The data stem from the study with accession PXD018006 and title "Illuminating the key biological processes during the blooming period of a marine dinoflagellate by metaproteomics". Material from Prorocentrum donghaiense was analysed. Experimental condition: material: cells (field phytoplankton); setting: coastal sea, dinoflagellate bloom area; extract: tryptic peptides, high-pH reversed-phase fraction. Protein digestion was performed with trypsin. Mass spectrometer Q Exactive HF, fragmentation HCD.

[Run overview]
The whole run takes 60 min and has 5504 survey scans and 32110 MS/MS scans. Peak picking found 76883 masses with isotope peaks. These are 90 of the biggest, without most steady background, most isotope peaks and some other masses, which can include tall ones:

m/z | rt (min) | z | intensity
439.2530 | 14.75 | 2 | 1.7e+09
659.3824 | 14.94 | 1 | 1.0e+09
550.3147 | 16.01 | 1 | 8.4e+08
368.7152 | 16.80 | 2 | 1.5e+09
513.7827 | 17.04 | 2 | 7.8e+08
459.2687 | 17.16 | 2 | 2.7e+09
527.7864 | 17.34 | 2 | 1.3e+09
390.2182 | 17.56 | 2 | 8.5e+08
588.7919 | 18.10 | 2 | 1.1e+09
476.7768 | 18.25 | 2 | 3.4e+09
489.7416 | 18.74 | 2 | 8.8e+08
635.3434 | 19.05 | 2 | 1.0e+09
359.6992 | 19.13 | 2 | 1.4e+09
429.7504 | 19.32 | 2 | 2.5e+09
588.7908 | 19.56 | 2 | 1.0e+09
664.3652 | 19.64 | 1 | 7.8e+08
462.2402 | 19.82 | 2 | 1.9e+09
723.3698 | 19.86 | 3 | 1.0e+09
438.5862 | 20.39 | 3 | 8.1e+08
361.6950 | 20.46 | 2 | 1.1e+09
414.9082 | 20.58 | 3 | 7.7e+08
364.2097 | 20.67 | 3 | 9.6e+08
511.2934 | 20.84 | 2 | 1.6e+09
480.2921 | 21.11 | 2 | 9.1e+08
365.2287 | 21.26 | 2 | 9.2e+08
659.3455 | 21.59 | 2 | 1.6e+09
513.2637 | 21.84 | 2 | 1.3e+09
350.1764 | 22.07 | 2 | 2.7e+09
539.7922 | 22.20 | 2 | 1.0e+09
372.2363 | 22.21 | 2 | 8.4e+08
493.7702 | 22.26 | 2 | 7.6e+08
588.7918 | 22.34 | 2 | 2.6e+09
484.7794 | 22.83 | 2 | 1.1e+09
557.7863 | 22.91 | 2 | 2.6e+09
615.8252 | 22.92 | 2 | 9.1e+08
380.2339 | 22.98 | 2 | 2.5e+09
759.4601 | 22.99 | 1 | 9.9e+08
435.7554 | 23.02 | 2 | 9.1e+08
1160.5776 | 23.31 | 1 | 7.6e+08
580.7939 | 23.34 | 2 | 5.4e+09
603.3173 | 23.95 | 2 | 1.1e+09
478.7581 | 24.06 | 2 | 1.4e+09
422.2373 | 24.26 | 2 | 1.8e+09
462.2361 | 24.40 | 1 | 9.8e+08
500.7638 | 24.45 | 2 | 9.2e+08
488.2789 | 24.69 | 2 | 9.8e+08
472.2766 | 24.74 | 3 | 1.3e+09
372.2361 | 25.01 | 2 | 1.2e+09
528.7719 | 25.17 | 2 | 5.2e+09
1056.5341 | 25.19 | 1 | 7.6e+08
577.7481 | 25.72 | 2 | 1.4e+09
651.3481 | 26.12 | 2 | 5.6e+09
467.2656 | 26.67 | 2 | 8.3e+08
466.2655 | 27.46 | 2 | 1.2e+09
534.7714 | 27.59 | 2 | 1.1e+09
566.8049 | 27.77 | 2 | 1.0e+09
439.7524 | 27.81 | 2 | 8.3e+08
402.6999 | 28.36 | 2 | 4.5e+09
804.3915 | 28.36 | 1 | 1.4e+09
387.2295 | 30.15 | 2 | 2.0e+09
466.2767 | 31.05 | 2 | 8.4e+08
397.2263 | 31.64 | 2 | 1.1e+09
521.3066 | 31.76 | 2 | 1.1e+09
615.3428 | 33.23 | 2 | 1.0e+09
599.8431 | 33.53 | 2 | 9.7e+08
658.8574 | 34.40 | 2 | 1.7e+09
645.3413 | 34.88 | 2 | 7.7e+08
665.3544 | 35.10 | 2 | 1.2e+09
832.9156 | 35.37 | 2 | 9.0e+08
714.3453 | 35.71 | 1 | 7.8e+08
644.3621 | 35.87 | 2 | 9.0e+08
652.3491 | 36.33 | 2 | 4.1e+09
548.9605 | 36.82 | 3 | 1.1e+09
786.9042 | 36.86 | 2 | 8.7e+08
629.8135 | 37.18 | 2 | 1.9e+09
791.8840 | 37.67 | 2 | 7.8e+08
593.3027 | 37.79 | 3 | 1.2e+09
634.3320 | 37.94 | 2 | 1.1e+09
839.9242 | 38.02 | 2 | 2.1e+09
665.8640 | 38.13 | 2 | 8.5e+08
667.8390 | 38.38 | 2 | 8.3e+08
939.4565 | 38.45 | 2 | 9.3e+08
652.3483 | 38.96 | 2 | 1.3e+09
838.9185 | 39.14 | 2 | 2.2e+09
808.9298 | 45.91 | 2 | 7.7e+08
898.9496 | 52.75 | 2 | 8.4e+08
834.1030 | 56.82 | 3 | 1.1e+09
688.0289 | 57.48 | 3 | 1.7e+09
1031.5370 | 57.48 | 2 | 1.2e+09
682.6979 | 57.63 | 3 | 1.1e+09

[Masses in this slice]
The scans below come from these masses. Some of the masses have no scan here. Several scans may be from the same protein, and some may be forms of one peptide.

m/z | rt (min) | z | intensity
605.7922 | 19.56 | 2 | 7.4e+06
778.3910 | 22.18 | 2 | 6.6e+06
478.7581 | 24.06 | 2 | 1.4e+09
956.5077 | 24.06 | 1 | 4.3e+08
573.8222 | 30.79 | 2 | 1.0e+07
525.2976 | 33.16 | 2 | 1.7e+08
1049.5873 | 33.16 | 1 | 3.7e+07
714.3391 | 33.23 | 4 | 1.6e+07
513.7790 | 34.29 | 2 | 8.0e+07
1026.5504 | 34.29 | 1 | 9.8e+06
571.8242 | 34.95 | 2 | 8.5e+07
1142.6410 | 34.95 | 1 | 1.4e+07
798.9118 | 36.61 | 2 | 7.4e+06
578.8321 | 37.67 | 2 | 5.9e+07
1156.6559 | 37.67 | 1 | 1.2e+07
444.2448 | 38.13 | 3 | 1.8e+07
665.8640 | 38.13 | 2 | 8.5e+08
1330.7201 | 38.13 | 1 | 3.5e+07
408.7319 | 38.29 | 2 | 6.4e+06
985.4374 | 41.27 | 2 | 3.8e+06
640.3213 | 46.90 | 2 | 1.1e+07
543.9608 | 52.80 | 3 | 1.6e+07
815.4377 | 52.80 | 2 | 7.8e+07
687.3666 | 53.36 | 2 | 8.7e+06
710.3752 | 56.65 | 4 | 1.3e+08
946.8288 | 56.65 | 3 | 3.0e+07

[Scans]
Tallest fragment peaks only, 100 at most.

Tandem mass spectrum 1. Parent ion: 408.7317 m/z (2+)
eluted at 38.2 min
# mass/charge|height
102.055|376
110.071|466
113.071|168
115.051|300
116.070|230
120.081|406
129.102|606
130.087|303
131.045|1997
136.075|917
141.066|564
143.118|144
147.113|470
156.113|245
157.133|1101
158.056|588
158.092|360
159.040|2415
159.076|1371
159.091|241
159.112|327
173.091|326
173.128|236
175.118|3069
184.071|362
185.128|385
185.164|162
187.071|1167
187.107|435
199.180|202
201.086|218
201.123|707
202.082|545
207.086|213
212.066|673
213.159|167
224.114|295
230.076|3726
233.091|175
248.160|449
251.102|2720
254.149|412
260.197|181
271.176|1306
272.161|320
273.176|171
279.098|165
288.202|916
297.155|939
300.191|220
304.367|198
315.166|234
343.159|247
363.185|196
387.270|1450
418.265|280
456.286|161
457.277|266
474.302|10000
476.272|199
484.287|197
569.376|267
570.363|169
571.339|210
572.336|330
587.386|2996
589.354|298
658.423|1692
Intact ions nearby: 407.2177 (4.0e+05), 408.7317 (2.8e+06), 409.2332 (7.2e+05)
Proposed sequence: [Carbamyl]-DALSVLR (confidence 0.90)
Source protein: Uncharacterized protein (PCOR1329_LOCUS79703, A0ABN9XTJ8, Prorocentrum cordatum)
Peak assignments: y1 = 175.118, y2 = 288.202, y3 = 387.270, y4 = 474.302, y5 = 587.386, y6 = 658.423, b1 = 159.040, b2 = 230.076, b3 = 343.159, y1-NH3 = 158.092, y2-NH3 = 271.176, y4-NH3 = 457.277, y5-H2O = 569.376, y5-NH3 = 570.363, b2-H2O = 212.066, a1 = 131.045, a2 = 202.082, a3 = 315.166, int. AL-CO = 157.133, int. SV-CO = 159.112, int. LS-CO = 173.128, int. AL = 185.128, int. VL-CO = 185.164, int. SV = 187.107, int. LS = 201.123, int. VL = 213.159, int. ALS-H2O = 254.149, int. ALS = 272.161, int. LSV = 300.191

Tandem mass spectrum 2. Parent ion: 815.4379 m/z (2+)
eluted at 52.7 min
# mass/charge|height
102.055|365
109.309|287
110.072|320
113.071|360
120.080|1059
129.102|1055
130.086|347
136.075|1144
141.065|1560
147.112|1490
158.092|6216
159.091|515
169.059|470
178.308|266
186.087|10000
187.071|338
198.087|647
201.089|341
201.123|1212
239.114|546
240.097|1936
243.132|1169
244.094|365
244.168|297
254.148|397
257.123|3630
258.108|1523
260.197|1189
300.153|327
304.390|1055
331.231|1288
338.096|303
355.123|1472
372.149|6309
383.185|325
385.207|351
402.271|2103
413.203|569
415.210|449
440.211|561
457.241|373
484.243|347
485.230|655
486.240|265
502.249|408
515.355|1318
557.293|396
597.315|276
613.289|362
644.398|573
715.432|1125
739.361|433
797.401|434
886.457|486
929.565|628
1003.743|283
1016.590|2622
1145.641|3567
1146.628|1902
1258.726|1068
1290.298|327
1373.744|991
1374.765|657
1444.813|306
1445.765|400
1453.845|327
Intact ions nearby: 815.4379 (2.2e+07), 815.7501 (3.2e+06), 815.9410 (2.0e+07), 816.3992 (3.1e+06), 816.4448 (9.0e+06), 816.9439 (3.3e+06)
Proposed sequence: NAADIESLTAEIAALK (confidence 0.99)
Source protein: Uncharacterized protein (PCOR1329_LOCUS36823, A0ABN9T960, Prorocentrum cordatum)
Peak assignments: y1 = 147.112, y2 = 260.197, y3 = 331.231, y4 = 402.271, y5 = 515.355, y6 = 644.398, y7 = 715.432, y9 = 929.565, y10 = 1016.590, y11 = 1145.641, y12 = 1258.726, y13 = 1373.744, b2 = 186.087, b3 = 257.123, b4 = 372.149, b5 = 485.230, y1-H2O = 129.102, y1-NH3 = 130.086, b2-NH3 = 169.059, b3-H2O = 239.114, b3-NH3 = 240.097, b4-NH3 = 355.123, a2 = 158.092, a5 = 457.241, int. AD = 187.071, int. SL = 201.123, int. IE = 243.132, int. AAD = 258.108, int. ADI = 300.153, int. AEIA = 385.207, imm E = 102.055

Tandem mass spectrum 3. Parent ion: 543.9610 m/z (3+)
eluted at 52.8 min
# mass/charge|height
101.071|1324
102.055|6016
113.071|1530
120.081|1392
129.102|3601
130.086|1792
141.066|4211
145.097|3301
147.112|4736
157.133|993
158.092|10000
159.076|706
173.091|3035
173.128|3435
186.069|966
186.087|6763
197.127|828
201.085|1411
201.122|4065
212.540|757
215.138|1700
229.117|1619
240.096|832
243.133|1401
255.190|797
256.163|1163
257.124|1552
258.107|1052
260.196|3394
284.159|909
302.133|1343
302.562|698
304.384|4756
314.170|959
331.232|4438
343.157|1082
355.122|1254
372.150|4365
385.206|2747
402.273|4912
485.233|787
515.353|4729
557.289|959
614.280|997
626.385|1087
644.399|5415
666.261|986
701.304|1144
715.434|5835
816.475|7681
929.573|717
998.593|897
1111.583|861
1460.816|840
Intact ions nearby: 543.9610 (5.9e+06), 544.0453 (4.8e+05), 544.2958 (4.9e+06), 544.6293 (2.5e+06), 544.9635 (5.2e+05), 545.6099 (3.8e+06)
Same neutral mass as scan 2, at another charge and at about the same time. Shared peaks include scan 2's y1, y2, y3, y4, y5, y6, y7 and y9.
Proposed sequence: NAADIESLTAEIAALK (confidence 0.99)
Source protein: Uncharacterized protein (PCOR1329_LOCUS36823, A0ABN9T960, Prorocentrum cordatum)
Peak assignments: y1 = 147.112, y2 = 260.196, y3 = 331.232, y4 = 402.273, y5 = 515.353, y6 = 644.399, y7 = 715.434, y8 = 816.475, y9 = 929.573, b2 = 186.087, b3 = 257.124, b4 = 372.150, b5 = 485.233, b6 = 614.280, b7 = 701.304, y1-H2O = 129.102, y1-NH3 = 130.086, y6-H2O = 626.385, y10-H2O = 998.593, b3-NH3 = 240.096, b4-NH3 = 355.122, a2 = 158.092, int. TA-CO = 145.097, int. TA = 173.091, int. SL-CO = 173.128, int. LT-H2O = 197.127, int. AE = 201.085, int. SL = 201.122, int. LT = 215.138, int. DI = 229.117, int. IE = 243.133, int. IAA = 256.163, int. AAD = 258.107, int. TAE = 302.133, int. AEI = 314.170, int. AEIA = 385.206, imm E = 102.055

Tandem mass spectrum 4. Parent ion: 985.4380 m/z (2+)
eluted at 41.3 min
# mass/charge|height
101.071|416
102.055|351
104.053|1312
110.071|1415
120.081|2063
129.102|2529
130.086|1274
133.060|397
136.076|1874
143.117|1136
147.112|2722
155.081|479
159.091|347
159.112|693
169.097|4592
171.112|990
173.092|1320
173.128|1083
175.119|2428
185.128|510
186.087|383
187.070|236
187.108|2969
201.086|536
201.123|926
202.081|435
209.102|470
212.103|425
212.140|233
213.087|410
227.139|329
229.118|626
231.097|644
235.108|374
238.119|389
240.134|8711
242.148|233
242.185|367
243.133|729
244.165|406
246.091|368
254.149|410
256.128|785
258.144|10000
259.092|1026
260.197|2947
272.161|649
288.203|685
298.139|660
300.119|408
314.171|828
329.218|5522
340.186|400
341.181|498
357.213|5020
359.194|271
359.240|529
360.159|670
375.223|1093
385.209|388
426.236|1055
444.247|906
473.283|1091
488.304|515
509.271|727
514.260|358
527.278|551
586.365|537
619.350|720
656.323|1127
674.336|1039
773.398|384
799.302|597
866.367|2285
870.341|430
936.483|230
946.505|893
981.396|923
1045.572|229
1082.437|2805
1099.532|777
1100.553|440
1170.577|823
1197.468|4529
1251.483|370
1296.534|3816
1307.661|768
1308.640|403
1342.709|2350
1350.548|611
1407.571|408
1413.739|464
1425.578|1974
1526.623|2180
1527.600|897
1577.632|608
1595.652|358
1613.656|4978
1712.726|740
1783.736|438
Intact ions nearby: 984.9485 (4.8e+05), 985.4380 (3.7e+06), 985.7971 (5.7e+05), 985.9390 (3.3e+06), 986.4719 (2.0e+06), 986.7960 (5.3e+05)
Proposed sequence: EEMNSAHAYSMVMLDLK with an M+1 precursor (confidence 0.90)
Source protein: Uncharacterized protein (PCOR1329_LOCUS36823, A0ABN9T960, Prorocentrum cordatum)
Peak assignments: y1 = 147.112, y2 = 260.197, y3 = 375.223, y4 = 488.304, y5 = 619.350, y8 = 936.483, y9 = 1099.532, y10 = 1170.577, y11 = 1307.661, b2 = 259.092, b7 = 799.302, b8 = 870.341, b11 = 1251.483, b12 = 1350.548, y1-H2O = 129.102, y1-NH3 = 130.086, y2-H2O = 242.185, y3-H2O = 357.213, b14-NH3 = 1577.632, a1 = 102.055, a2 = 231.097, int. MLD = 360.159, imm M = 104.053, imm H = 110.071, imm Y = 136.076

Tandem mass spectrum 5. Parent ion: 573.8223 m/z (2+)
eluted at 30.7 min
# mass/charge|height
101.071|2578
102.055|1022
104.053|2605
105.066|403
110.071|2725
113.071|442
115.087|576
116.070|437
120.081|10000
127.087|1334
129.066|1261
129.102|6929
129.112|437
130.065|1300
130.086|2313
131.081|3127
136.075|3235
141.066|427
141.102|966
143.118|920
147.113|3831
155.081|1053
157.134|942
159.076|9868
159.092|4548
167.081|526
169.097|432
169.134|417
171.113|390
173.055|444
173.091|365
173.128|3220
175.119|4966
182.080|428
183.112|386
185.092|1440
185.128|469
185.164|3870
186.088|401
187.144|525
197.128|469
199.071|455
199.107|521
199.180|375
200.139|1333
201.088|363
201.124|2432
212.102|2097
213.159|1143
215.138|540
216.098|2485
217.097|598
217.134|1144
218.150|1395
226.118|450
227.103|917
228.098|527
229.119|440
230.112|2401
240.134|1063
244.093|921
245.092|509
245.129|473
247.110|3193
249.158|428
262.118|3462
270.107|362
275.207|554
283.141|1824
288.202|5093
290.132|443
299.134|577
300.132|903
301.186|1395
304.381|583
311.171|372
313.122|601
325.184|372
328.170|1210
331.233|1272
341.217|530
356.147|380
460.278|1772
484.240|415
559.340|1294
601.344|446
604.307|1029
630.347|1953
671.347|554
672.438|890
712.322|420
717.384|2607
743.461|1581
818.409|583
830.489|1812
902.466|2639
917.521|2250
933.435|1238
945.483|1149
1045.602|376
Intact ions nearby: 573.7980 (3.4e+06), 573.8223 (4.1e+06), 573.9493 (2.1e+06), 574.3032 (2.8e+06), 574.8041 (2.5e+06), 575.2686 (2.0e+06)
Proposed sequence: TGASSALVELAK (confidence 0.99)
Source protein: Uncharacterized protein (PCOR1329_LOCUS36823, A0ABN9T960, Prorocentrum cordatum)
Peak assignments: y1 = 147.113, y2 = 218.150, y3 = 331.233, y4 = 460.278, y5 = 559.340, y6 = 672.438, y7 = 743.461, y8 = 830.489, y9 = 917.521, y11 = 1045.602, b2 = 159.076, b3 = 230.112, y1-H2O = 129.102, y1-NH3 = 130.086, y2-H2O = 200.139, y2-NH3 = 201.124, b2-H2O = 141.066, b3-H2O = 212.102, b4-H2O = 299.134, a2 = 131.081, int. GAS = 216.098, imm E = 102.055

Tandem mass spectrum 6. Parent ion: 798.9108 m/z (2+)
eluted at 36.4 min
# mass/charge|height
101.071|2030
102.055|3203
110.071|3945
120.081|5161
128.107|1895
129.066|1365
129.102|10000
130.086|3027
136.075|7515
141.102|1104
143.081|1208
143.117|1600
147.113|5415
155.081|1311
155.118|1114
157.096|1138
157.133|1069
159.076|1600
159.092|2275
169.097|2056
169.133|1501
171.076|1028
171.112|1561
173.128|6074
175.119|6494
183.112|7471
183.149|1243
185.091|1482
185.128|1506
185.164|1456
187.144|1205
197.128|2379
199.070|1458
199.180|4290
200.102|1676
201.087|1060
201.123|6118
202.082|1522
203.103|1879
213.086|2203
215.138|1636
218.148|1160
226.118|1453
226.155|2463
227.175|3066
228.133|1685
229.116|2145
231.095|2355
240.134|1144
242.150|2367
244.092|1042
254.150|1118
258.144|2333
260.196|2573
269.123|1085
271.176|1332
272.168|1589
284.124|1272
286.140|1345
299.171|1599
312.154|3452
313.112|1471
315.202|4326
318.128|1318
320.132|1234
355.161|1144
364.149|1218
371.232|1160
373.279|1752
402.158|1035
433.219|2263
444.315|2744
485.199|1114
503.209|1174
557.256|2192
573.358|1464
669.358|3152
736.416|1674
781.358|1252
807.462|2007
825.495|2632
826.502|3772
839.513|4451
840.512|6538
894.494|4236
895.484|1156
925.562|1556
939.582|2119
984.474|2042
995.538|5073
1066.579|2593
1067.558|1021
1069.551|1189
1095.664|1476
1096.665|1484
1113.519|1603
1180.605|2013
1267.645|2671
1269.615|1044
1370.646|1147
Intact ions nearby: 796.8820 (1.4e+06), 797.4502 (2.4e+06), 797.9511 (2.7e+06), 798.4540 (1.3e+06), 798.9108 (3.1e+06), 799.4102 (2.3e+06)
Proposed sequence: KAESNAKQNYAMLK with an M+1 precursor (confidence 0.65)
Source protein: a variant or close relative of Uncharacterized protein (PCOR1329_LOCUS79703, A0ABN9XTJ8, Prorocentrum cordatum), if the peptide is right
Peak assignments: y1 = 147.113, y2 = 260.196, y8 = 995.538, y9 = 1066.579, y10 = 1180.605, y11 = 1267.645, y1-H2O = 129.102, y1-NH3 = 130.086, b2-NH3 = 183.112, b3-NH3 = 312.154, imm Q = 101.071, imm E = 102.055, imm Y = 136.075

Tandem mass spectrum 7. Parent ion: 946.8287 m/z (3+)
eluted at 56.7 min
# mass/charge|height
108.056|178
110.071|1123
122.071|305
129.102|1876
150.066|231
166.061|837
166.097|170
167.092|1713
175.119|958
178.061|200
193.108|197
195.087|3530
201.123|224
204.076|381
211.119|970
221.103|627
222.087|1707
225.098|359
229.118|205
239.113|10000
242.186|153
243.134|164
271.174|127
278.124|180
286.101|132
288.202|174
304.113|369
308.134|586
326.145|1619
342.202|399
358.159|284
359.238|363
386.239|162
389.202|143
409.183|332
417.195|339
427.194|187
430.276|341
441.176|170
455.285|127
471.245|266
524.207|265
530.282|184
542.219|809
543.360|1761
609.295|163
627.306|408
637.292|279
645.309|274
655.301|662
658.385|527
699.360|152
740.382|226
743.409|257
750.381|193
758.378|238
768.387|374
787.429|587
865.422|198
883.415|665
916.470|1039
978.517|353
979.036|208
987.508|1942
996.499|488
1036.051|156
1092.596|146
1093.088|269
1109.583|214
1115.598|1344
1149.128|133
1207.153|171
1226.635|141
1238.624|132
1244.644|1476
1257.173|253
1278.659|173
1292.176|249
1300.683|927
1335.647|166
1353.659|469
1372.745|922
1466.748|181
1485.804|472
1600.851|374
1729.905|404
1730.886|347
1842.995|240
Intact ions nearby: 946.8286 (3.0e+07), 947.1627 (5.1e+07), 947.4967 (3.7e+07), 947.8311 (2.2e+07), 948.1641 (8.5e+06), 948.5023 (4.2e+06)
Proposed sequence: THSTDILDLLEDLKEKAEEDLAALR (confidence 0.50) or THSTDILDLLEDIKEKAEEDLAALR (confidence 0.50)
The sequence fits with Ile and with Leu.
Source protein: Uncharacterized protein (PCOR1329_LOCUS79703, A0ABN9XTJ8, Prorocentrum cordatum)
Peak assignments, assuming the first: y1 = 175.119, y2 = 288.202, y3 = 359.238, y4 = 430.276, y5 = 543.360, y6 = 658.385, y7 = 787.429, y8 = 916.470, y9 = 987.508, y10 = 1115.598, y11 = 1244.644, y12 = 1372.745, y13 = 1485.804, y13^2+ = 743.409, y14 = 1600.851, y15 = 1729.905, y16 = 1842.995, y18^2+ = 1036.051, y19^2+ = 1092.596, y20^2+ = 1149.128, y22^2+ = 1257.173, y23^2+ = 1300.683, b2 = 239.113, b3 = 326.145, b4 = 427.194, b5 = 542.219, b6 = 655.301, b7 = 768.387, b8 = 883.415, b9 = 996.499, b10 = 1109.583, b11 = 1238.624, b12 = 1353.659, b13 = 1466.748, y2-NH3 = 271.174, y11-H2O = 1226.635, y23-NH3^2+ = 1292.176, b2-H2O = 221.103, b3-H2O = 308.134, b4-H2O = 409.183, b5-H2O = 524.207, b6-H2O = 637.292, b7-H2O = 750.381, b12-H2O = 1335.647, a2 = 211.119, a6 = 627.306, int. DI-CO = 201.123, int. HS = 225.098, int. DI = 229.118, int. LK = 242.186, int. LE = 243.134, int. STD-H2O = 286.101, int. STD = 304.113, int. DIL = 342.202, int. LED = 358.159, int. KEK = 386.239, int. STDI = 417.195, int. ILDL = 455.285, int. DLLE = 471.245, imm H = 110.071, y19^2+ M+1 = 1093.088

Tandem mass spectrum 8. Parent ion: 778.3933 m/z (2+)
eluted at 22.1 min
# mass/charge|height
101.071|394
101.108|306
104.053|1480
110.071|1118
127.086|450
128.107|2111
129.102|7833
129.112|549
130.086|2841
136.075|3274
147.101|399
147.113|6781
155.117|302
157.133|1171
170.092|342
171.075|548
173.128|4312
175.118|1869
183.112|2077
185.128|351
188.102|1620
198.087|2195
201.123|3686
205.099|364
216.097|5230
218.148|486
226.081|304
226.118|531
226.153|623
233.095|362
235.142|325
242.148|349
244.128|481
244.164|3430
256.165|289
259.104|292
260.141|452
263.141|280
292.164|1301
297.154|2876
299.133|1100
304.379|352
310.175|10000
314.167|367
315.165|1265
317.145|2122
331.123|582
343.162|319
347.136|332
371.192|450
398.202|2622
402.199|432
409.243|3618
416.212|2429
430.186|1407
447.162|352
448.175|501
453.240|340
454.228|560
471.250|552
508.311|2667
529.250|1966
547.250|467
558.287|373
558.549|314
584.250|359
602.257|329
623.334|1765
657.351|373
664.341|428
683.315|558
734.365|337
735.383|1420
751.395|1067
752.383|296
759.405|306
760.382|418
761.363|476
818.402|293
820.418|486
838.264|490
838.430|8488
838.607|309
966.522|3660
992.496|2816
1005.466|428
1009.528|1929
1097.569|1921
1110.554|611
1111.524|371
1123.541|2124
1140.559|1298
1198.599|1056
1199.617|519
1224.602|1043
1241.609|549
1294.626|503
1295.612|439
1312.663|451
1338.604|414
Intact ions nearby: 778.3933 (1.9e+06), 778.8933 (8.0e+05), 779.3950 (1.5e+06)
Proposed sequence: VTNTMK[Carbamyl]SQDVVYK (confidence 0.90)
Source protein: Uncharacterized protein (PCOR1329_LOCUS79703, A0ABN9XTJ8, Prorocentrum cordatum)
Peak assignments: y1 = 147.113, y2 = 310.175, y3 = 409.243, y4 = 508.311, y5 = 623.334, y6 = 751.395, y7 = 838.430, y8 = 1009.528, y9 = 1140.559, y10 = 1241.609, b2 = 201.123, b3 = 315.165, b4 = 416.212, b5 = 547.250, y1-H2O = 129.102, y1-NH3 = 130.086, y2-H2O = 292.164, y6-NH3 = 734.365, y7-H2O = 820.418, y8-NH3 = 992.496, y9-NH3 = 1123.541, b2-H2O = 183.112, b3-H2O = 297.154, b4-H2O = 398.202, a2 = 173.128, int. TN-CO = 188.102, int. TN-H2O = 198.087, int. TM-CO = 205.099, int. TN = 216.097, int. TM = 233.095, int. VY-CO = 235.142, int. VY = 263.141, int. TNT-H2O = 299.133, int. DVV = 314.167, int. TNT = 317.145, int. SQD = 331.123, int. QDV = 343.162, int. NTM = 347.136, imm Q = 101.071, imm K = 101.108, imm M = 104.053, imm Y = 136.075

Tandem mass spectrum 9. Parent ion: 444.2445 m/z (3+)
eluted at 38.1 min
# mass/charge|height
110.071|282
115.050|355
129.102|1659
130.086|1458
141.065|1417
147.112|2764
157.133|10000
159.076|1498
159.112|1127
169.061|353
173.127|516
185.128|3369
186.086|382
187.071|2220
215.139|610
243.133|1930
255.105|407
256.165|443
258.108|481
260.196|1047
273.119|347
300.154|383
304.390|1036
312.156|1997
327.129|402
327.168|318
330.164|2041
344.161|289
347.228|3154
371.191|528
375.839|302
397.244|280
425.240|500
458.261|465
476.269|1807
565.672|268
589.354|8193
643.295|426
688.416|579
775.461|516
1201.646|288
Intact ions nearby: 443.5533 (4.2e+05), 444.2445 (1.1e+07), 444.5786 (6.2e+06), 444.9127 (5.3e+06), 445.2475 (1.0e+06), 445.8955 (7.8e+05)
Proposed sequence: ALADANSVLESIK (confidence 0.99)
Source protein: Uncharacterized protein (PCOR1329_LOCUS79703, A0ABN9XTJ8, Prorocentrum cordatum)
Peak assignments: y1 = 147.112, y2 = 260.196, y3 = 347.228, y4 = 476.269, y5 = 589.354, y6 = 688.416, y7 = 775.461, b2 = 185.128, b3 = 256.165, b4 = 371.191, b7 = 643.295, y1-H2O = 129.102, y1-NH3 = 130.086, y4-H2O = 458.261, a2 = 157.133, int. AD-CO = 159.076, int. AN = 186.086, int. AD = 187.071, int. LE-CO = 215.139, int. LE = 243.133, int. ANS-H2O = 255.105, int. ADA = 258.108, int. ANS = 273.119, int. LAD = 300.154, int. LES-H2O = 312.156, int. LES = 330.164

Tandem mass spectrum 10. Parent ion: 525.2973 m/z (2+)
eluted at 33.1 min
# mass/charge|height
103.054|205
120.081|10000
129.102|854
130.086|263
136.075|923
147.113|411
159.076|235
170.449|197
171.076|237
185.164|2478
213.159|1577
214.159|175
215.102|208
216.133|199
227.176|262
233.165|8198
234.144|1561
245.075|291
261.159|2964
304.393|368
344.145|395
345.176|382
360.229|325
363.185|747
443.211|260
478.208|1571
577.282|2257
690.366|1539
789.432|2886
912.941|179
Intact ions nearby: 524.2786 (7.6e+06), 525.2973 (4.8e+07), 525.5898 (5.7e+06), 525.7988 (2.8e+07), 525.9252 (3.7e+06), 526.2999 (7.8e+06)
Proposed sequence: FIVIVDESK (confidence 0.99)
Source protein: ribose-5-phosphate isomerase (PCOR1329_LOCUS10099, A0ABN9QDC0, Prorocentrum cordatum)
Peak assignments: y1 = 147.113, y2 = 234.144, y3 = 363.185, y4 = 478.208, y5 = 577.282, y6 = 690.366, y7 = 789.432, b2 = 261.159, b3 = 360.229, y1-H2O = 129.102, y1-NH3 = 130.086, y2-H2O = 216.133, y3-H2O = 345.176, a2 = 233.165, int. IV-CO = 185.164, int. IV = 213.159, int. VD = 215.102, int. DE = 245.075, int. VDE = 344.145, imm F = 120.081

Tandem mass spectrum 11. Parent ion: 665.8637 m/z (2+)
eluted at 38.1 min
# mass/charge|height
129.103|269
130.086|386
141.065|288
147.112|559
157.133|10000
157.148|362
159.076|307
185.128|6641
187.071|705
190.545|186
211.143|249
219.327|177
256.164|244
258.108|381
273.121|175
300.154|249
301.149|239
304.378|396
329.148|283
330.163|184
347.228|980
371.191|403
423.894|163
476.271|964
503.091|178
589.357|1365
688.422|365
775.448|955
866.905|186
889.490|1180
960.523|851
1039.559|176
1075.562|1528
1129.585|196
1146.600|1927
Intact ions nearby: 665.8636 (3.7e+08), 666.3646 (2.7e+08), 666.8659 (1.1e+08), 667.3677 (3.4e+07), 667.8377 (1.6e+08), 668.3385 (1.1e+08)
The same neutral mass as scan 9, in a different charge state and at about the same time. The peaks in common include that scan's b3, b4, y1, y3, y4, y5, y6 and y7.
Proposed sequence: ALADANSVLESIK (confidence 0.99)
Source protein: Uncharacterized protein (PCOR1329_LOCUS79703, A0ABN9XTJ8, Prorocentrum cordatum)
Peak assignments: y1 = 147.112, y3 = 347.228, y4 = 476.271, y5 = 589.357, y6 = 688.422, y7 = 775.448, y8 = 889.490, y9 = 960.523, y10 = 1075.562, y11 = 1146.600, b2 = 185.128, b3 = 256.164, b4 = 371.191, y1-H2O = 129.103, y1-NH3 = 130.086, y11-NH3 = 1129.585, a2 = 157.133, int. AD-CO = 159.076, int. AD = 187.071, int. ADA = 258.108, int. ANS = 273.121, int. LAD = 300.154, int. NSV = 301.149, int. LES = 330.163

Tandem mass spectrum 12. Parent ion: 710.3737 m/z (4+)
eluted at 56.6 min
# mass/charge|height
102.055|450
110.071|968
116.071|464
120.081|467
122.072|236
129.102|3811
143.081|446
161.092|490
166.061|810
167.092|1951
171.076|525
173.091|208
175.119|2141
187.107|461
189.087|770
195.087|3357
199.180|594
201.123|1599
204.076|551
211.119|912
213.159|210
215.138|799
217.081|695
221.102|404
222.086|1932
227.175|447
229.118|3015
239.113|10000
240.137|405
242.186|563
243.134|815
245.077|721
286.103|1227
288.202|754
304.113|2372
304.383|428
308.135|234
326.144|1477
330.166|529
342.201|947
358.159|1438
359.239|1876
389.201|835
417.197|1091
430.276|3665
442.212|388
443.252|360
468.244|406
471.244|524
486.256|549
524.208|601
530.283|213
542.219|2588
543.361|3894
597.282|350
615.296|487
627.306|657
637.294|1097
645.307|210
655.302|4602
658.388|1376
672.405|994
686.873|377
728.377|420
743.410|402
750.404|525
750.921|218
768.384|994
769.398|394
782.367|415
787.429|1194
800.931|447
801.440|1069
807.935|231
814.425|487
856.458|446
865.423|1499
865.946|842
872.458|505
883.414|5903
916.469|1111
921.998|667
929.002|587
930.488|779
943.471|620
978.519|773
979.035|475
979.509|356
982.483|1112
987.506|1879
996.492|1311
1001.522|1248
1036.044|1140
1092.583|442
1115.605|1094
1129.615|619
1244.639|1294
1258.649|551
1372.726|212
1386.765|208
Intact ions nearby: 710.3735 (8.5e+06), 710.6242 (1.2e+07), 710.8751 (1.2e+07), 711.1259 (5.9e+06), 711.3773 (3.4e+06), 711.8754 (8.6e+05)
Proposed sequence: THSTDILDLLEDLKEKAEEDLAALR (confidence 0.50) or THSTDILDLLEDIKEKAEEDLAALR (confidence 0.50)
The sequence fits with Ile and with Leu.
Source protein: Uncharacterized protein (PCOR1329_LOCUS79703, A0ABN9XTJ8, Prorocentrum cordatum)
Peak assignments, assuming the first: y1 = 175.119, y2 = 288.202, y3 = 359.239, y4 = 430.276, y5 = 543.361, y6 = 658.388, y7 = 787.429, y8 = 916.469, y9 = 987.506, y10 = 1115.605, y11 = 1244.639, y12 = 1372.726, y12^2+ = 686.873, y13^2+ = 743.410, y14^2+ = 800.931, y16^2+ = 921.998, y17^2+ = 978.519, y18^2+ = 1036.044, y19^2+ = 1092.583, b2 = 239.113, b3 = 326.144, b5 = 542.219, b6 = 655.302, b7 = 768.384, b8 = 883.414, b8^2+ = 442.212, b9 = 996.492, b2-H2O = 221.102, b3-H2O = 308.135, b5-H2O = 524.208, b6-H2O = 637.294, a2 = 211.119, a6 = 627.306, int. AA = 143.081, int. ST-CO = 161.092, int. ST-H2O = 171.076, int. ST = 189.087, int. IL-CO = 199.180, int. DI-CO = 201.123, int. LE-CO = 215.138, int. TD = 217.081, int. IL = 227.175, int. DI = 229.118, int. LK = 242.186, int. LE = 243.134, int. ED = 245.077, int. STD-H2O = 286.103, int. STD = 304.113, int. TDI = 330.166, int. DIL = 342.201, int. LED = 358.159, int. STDI = 417.197, int. DLLE = 471.244, int. EDLK = 486.256, imm E = 102.055, imm H = 110.071

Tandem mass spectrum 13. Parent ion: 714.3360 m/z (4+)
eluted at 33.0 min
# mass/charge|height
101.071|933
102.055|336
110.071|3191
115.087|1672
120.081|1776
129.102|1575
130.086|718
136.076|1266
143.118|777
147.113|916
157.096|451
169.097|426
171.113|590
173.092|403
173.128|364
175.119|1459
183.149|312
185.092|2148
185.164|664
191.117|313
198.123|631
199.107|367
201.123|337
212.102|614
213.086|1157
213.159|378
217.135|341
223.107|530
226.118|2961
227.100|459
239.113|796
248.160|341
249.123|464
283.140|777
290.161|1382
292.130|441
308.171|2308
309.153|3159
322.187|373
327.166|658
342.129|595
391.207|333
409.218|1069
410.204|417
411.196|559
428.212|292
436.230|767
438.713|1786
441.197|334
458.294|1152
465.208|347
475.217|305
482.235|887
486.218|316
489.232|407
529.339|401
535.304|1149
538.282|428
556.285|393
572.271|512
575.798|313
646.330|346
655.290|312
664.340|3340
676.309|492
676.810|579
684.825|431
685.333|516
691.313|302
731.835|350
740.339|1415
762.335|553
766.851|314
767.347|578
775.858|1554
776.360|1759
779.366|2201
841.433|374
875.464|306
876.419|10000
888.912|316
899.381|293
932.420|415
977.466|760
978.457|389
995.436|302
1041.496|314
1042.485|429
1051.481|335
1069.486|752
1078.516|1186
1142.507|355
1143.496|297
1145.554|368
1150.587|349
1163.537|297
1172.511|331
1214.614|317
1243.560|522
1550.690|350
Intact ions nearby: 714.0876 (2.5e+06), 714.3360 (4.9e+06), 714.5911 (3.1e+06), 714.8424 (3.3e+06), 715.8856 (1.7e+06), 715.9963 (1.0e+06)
Proposed sequence: unassigned

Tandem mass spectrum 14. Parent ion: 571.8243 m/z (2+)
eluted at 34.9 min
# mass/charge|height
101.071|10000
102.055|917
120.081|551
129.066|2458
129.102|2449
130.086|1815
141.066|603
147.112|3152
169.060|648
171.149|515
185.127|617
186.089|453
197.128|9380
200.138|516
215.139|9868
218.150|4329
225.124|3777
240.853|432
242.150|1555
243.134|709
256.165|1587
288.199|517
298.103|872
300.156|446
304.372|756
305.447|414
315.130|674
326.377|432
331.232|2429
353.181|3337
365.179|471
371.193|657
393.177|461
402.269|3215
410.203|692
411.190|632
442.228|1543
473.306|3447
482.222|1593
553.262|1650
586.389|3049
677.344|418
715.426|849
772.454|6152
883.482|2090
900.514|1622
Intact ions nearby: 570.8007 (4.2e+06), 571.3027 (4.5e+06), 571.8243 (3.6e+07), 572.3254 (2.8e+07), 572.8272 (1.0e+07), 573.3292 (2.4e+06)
Proposed sequence: ELQGELAALAK (confidence 0.99)
Source protein: Uncharacterized protein (PCOR1329_LOCUS79703, A0ABN9XTJ8, Prorocentrum cordatum)
Peak assignments: y1 = 147.112, y2 = 218.150, y3 = 331.232, y4 = 402.269, y5 = 473.306, y6 = 586.389, y7 = 715.426, y8 = 772.454, y9 = 900.514, b2 = 243.134, b3 = 371.193, y1-H2O = 129.102, y1-NH3 = 130.086, y2-H2O = 200.138, y9-NH3 = 883.482, b2-H2O = 225.124, b3-H2O = 353.181, b4-H2O = 410.203, b4-NH3 = 411.190, a1 = 102.055, a2 = 215.139, int. LA = 185.127, int. QG = 186.089, int. LQ = 242.150, int. LAA = 256.165, int. GEL = 300.156, int. QGE = 315.130, imm Q = 101.071

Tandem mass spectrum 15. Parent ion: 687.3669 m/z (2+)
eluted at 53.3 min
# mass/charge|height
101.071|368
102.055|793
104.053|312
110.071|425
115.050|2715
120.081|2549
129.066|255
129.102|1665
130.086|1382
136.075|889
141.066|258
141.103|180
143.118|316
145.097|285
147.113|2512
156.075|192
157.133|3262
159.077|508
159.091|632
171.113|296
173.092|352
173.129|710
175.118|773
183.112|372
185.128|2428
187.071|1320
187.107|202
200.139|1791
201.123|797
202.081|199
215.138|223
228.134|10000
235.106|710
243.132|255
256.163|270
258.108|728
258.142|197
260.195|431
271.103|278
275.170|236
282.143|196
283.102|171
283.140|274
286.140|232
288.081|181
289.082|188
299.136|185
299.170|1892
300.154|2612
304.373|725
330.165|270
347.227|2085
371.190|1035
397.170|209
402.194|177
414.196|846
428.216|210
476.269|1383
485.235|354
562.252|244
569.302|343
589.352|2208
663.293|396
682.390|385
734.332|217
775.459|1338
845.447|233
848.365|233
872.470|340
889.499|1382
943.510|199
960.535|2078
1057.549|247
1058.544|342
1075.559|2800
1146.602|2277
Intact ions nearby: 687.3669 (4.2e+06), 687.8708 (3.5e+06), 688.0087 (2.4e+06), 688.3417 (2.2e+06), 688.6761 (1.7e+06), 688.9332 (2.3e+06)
Compared with scan 11, the neutral mass is about 43.01 Da heavier. The peaks in common include that scan's y3, y4, y5, y7, y8, y9, y10 and y11. Moved by the same mass: that scan's b2 to 228.134, b3 to 299.170, b4 to 414.196.
Proposed sequence: [Carbamyl]-ALADANSVLESIK (confidence 0.80)
Source protein: Uncharacterized protein (PCOR1329_LOCUS79703, A0ABN9XTJ8, Prorocentrum cordatum), if the peptide is right
Peak assignments: y1 = 147.113, y2 = 260.195, y3 = 347.227, y4 = 476.269, y5 = 589.352, y7 = 775.459, y8 = 889.499, y9 = 960.535, y10 = 1075.559, y11 = 1146.602, b1 = 115.050, b2 = 228.134, b3 = 299.170, b4 = 414.196, b5 = 485.235, y1-H2O = 129.102, y1-NH3 = 130.086, y8-NH3 = 872.470, y9-NH3 = 943.510, y10-H2O = 1057.549, y10-NH3 = 1058.544, a2 = 200.139, int. LA-CO = 157.133, int. AD-CO = 159.077, int. SI-CO = 173.129, int. SI-H2O = 183.112, int. LA = 185.128, int. AD = 187.071, int. SV = 187.107, int. SI = 201.123, int. NS = 202.081, int. LE-CO = 215.138, int. LE = 243.132, int. ADA = 258.108, int. LAD = 300.154, int. LES = 330.165, int. LADA = 371.190, imm E = 102.055

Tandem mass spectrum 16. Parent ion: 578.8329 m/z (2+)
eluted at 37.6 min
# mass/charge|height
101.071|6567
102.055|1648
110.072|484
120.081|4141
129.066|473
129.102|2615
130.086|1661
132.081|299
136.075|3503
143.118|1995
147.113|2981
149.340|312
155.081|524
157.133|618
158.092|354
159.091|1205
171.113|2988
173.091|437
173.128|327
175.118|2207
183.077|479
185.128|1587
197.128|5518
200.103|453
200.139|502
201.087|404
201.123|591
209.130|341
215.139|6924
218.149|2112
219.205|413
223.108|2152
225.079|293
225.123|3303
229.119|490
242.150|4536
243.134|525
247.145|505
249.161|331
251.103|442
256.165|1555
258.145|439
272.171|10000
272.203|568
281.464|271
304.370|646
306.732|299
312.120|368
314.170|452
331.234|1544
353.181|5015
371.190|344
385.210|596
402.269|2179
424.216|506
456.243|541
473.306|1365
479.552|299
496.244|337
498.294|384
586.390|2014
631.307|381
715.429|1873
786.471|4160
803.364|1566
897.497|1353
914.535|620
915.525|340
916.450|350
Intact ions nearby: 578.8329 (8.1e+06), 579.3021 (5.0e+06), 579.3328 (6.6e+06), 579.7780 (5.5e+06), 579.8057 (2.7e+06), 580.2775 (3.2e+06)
Proposed sequence: ELQAELAALAK (confidence 0.99)
Source protein: a variant or close relative of Uncharacterized protein (PCOR1329_LOCUS79703, A0ABN9XTJ8, Prorocentrum cordatum)
Peak assignments: y1 = 147.113, y2 = 218.149, y3 = 331.234, y4 = 402.269, y5 = 473.306, y6 = 586.390, y7 = 715.429, y8 = 786.471, y9 = 914.535, b2 = 243.134, b3 = 371.190, y1-H2O = 129.102, y1-NH3 = 130.086, y2-H2O = 200.139, y2-NH3 = 201.123, y9-NH3 = 897.497, b2-H2O = 225.123, b3-H2O = 353.181, b4-H2O = 424.216, a1 = 102.055, a2 = 215.139, int. LAA = 256.165, int. AEL = 314.170, int. AELA = 385.210, imm Q = 101.071

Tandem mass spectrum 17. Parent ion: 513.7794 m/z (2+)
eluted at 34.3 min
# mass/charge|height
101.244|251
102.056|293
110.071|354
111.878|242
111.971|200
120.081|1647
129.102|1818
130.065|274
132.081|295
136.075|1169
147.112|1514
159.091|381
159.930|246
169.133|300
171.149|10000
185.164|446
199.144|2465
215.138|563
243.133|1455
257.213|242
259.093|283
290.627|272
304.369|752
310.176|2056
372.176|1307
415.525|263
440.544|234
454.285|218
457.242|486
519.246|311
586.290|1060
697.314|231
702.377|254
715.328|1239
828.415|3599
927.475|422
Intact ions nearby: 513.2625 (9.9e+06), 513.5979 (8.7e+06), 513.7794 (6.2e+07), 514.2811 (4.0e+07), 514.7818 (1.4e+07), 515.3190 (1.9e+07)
Proposed sequence: VVLEEFYK (confidence 0.99)
Source protein: a variant or close relative of Uncharacterized protein (PCOR1329_LOCUS36823, A0ABN9T960, Prorocentrum cordatum)
Peak assignments: y1 = 147.112, y2 = 310.176, y3 = 457.242, y4 = 586.290, y5 = 715.328, y6 = 828.415, y7 = 927.475, b2 = 199.144, y1-H2O = 129.102, y5-H2O = 697.314, a2 = 171.149, int. LE-CO = 215.138, int. LE = 243.133, int. EE = 259.093, int. LEE = 372.176, int. LEEF = 519.246, imm E = 102.056, imm F = 120.081, imm Y = 136.075

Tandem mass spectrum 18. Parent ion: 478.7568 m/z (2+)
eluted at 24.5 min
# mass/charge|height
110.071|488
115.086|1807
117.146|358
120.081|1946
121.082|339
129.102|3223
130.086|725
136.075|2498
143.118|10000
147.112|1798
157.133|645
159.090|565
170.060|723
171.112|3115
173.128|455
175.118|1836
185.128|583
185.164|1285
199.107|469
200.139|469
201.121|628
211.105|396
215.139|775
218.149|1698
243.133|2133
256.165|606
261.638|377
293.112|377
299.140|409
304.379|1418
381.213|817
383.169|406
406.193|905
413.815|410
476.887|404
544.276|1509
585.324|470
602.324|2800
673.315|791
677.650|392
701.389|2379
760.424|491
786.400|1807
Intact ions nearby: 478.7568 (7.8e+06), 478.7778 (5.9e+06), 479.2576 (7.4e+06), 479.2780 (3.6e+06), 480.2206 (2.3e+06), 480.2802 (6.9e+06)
Proposed sequence: AVLEYYAK (confidence 0.99)
Source protein: Uncharacterized protein (PCOR1329_LOCUS79703, A0ABN9XTJ8, Prorocentrum cordatum)
Peak assignments: y1 = 147.112, y2 = 218.149, y3 = 381.213, y4 = 544.276, y5 = 673.315, y6 = 786.400, b2 = 171.112, y1-H2O = 129.102, y1-NH3 = 130.086, y2-H2O = 200.139, y2-NH3 = 201.121, a2 = 143.118, int. LE-CO = 215.139, int. LE = 243.133, int. EY = 293.112, int. LEY = 406.193, imm Y = 136.075

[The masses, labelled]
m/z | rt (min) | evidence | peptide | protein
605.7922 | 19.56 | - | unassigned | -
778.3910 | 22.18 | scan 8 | VTNTMK[Carbamyl]SQDVVYK | Uncharacterized protein (A0ABN9XTJ8)
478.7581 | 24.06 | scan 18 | AVLEYYAK | Uncharacterized protein (A0ABN9XTJ8)
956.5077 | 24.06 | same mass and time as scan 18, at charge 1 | AVLEYYAK | Uncharacterized protein (A0ABN9XTJ8)
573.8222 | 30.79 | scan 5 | TGASSALVELAK | Uncharacterized protein (A0ABN9T960)
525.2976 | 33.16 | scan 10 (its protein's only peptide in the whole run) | FIVIVDESK | ribose-5-phosphate isomerase (A0ABN9QDC0) (rests on one peptide)
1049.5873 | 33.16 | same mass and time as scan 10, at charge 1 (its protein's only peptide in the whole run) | FIVIVDESK | ribose-5-phosphate isomerase (A0ABN9QDC0) (rests on one peptide)
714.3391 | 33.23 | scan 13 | unassigned | -
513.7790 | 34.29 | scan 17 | VVLEEFYK | a variant or close relative of Uncharacterized protein (A0ABN9T960)
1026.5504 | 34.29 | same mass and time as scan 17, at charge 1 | VVLEEFYK | a variant or close relative of Uncharacterized protein (A0ABN9T960)
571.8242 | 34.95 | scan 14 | ELQGELAALAK | Uncharacterized protein (A0ABN9XTJ8)
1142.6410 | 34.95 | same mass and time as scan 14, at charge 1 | ELQGELAALAK | Uncharacterized protein (A0ABN9XTJ8)
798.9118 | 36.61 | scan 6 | KAESNAKQNYAMLK with an M+1 precursor (uncertain) | a variant or close relative of Uncharacterized protein (A0ABN9XTJ8), if the peptide is right
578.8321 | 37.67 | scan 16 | ELQAELAALAK | a variant or close relative of Uncharacterized protein (A0ABN9XTJ8)
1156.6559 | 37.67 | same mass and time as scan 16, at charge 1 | ELQAELAALAK | a variant or close relative of Uncharacterized protein (A0ABN9XTJ8)
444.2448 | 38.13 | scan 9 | ALADANSVLESIK | Uncharacterized protein (A0ABN9XTJ8)
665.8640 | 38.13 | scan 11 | ALADANSVLESIK | Uncharacterized protein (A0ABN9XTJ8)
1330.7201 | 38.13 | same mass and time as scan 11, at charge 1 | ALADANSVLESIK | Uncharacterized protein (A0ABN9XTJ8)
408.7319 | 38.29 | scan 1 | [Carbamyl]-DALSVLR | Uncharacterized protein (A0ABN9XTJ8)
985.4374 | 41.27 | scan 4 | EEMNSAHAYSMVMLDLK with an M+1 precursor | Uncharacterized protein (A0ABN9T960)
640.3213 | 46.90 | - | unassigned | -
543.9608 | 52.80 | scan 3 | NAADIESLTAEIAALK | Uncharacterized protein (A0ABN9T960)
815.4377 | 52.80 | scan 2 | NAADIESLTAEIAALK | Uncharacterized protein (A0ABN9T960)
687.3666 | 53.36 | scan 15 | [Carbamyl]-ALADANSVLESIK (uncertain) | Uncharacterized protein (A0ABN9XTJ8), if the peptide is right
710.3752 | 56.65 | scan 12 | THSTDILDLLEDLKEKAEEDLAALR (I or L uncertain) | Uncharacterized protein (A0ABN9XTJ8)
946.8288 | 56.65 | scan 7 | THSTDILDLLEDLKEKAEEDLAALR (I or L uncertain) | Uncharacterized protein (A0ABN9XTJ8)

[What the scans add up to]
- Scans 1, 7, 8, 9, 11, 12, 14, 16 and 18: 7 peptides of Uncharacterized protein (PCOR1329_LOCUS79703, A0ABN9XTJ8, Prorocentrum cordatum) or of its close relatives. Scans 6 and 15 may belong here too.
- Scans 2, 3, 4, 5 and 17: 4 peptides of Uncharacterized protein (PCOR1329_LOCUS36823, A0ABN9T960, Prorocentrum cordatum) or of its close relatives.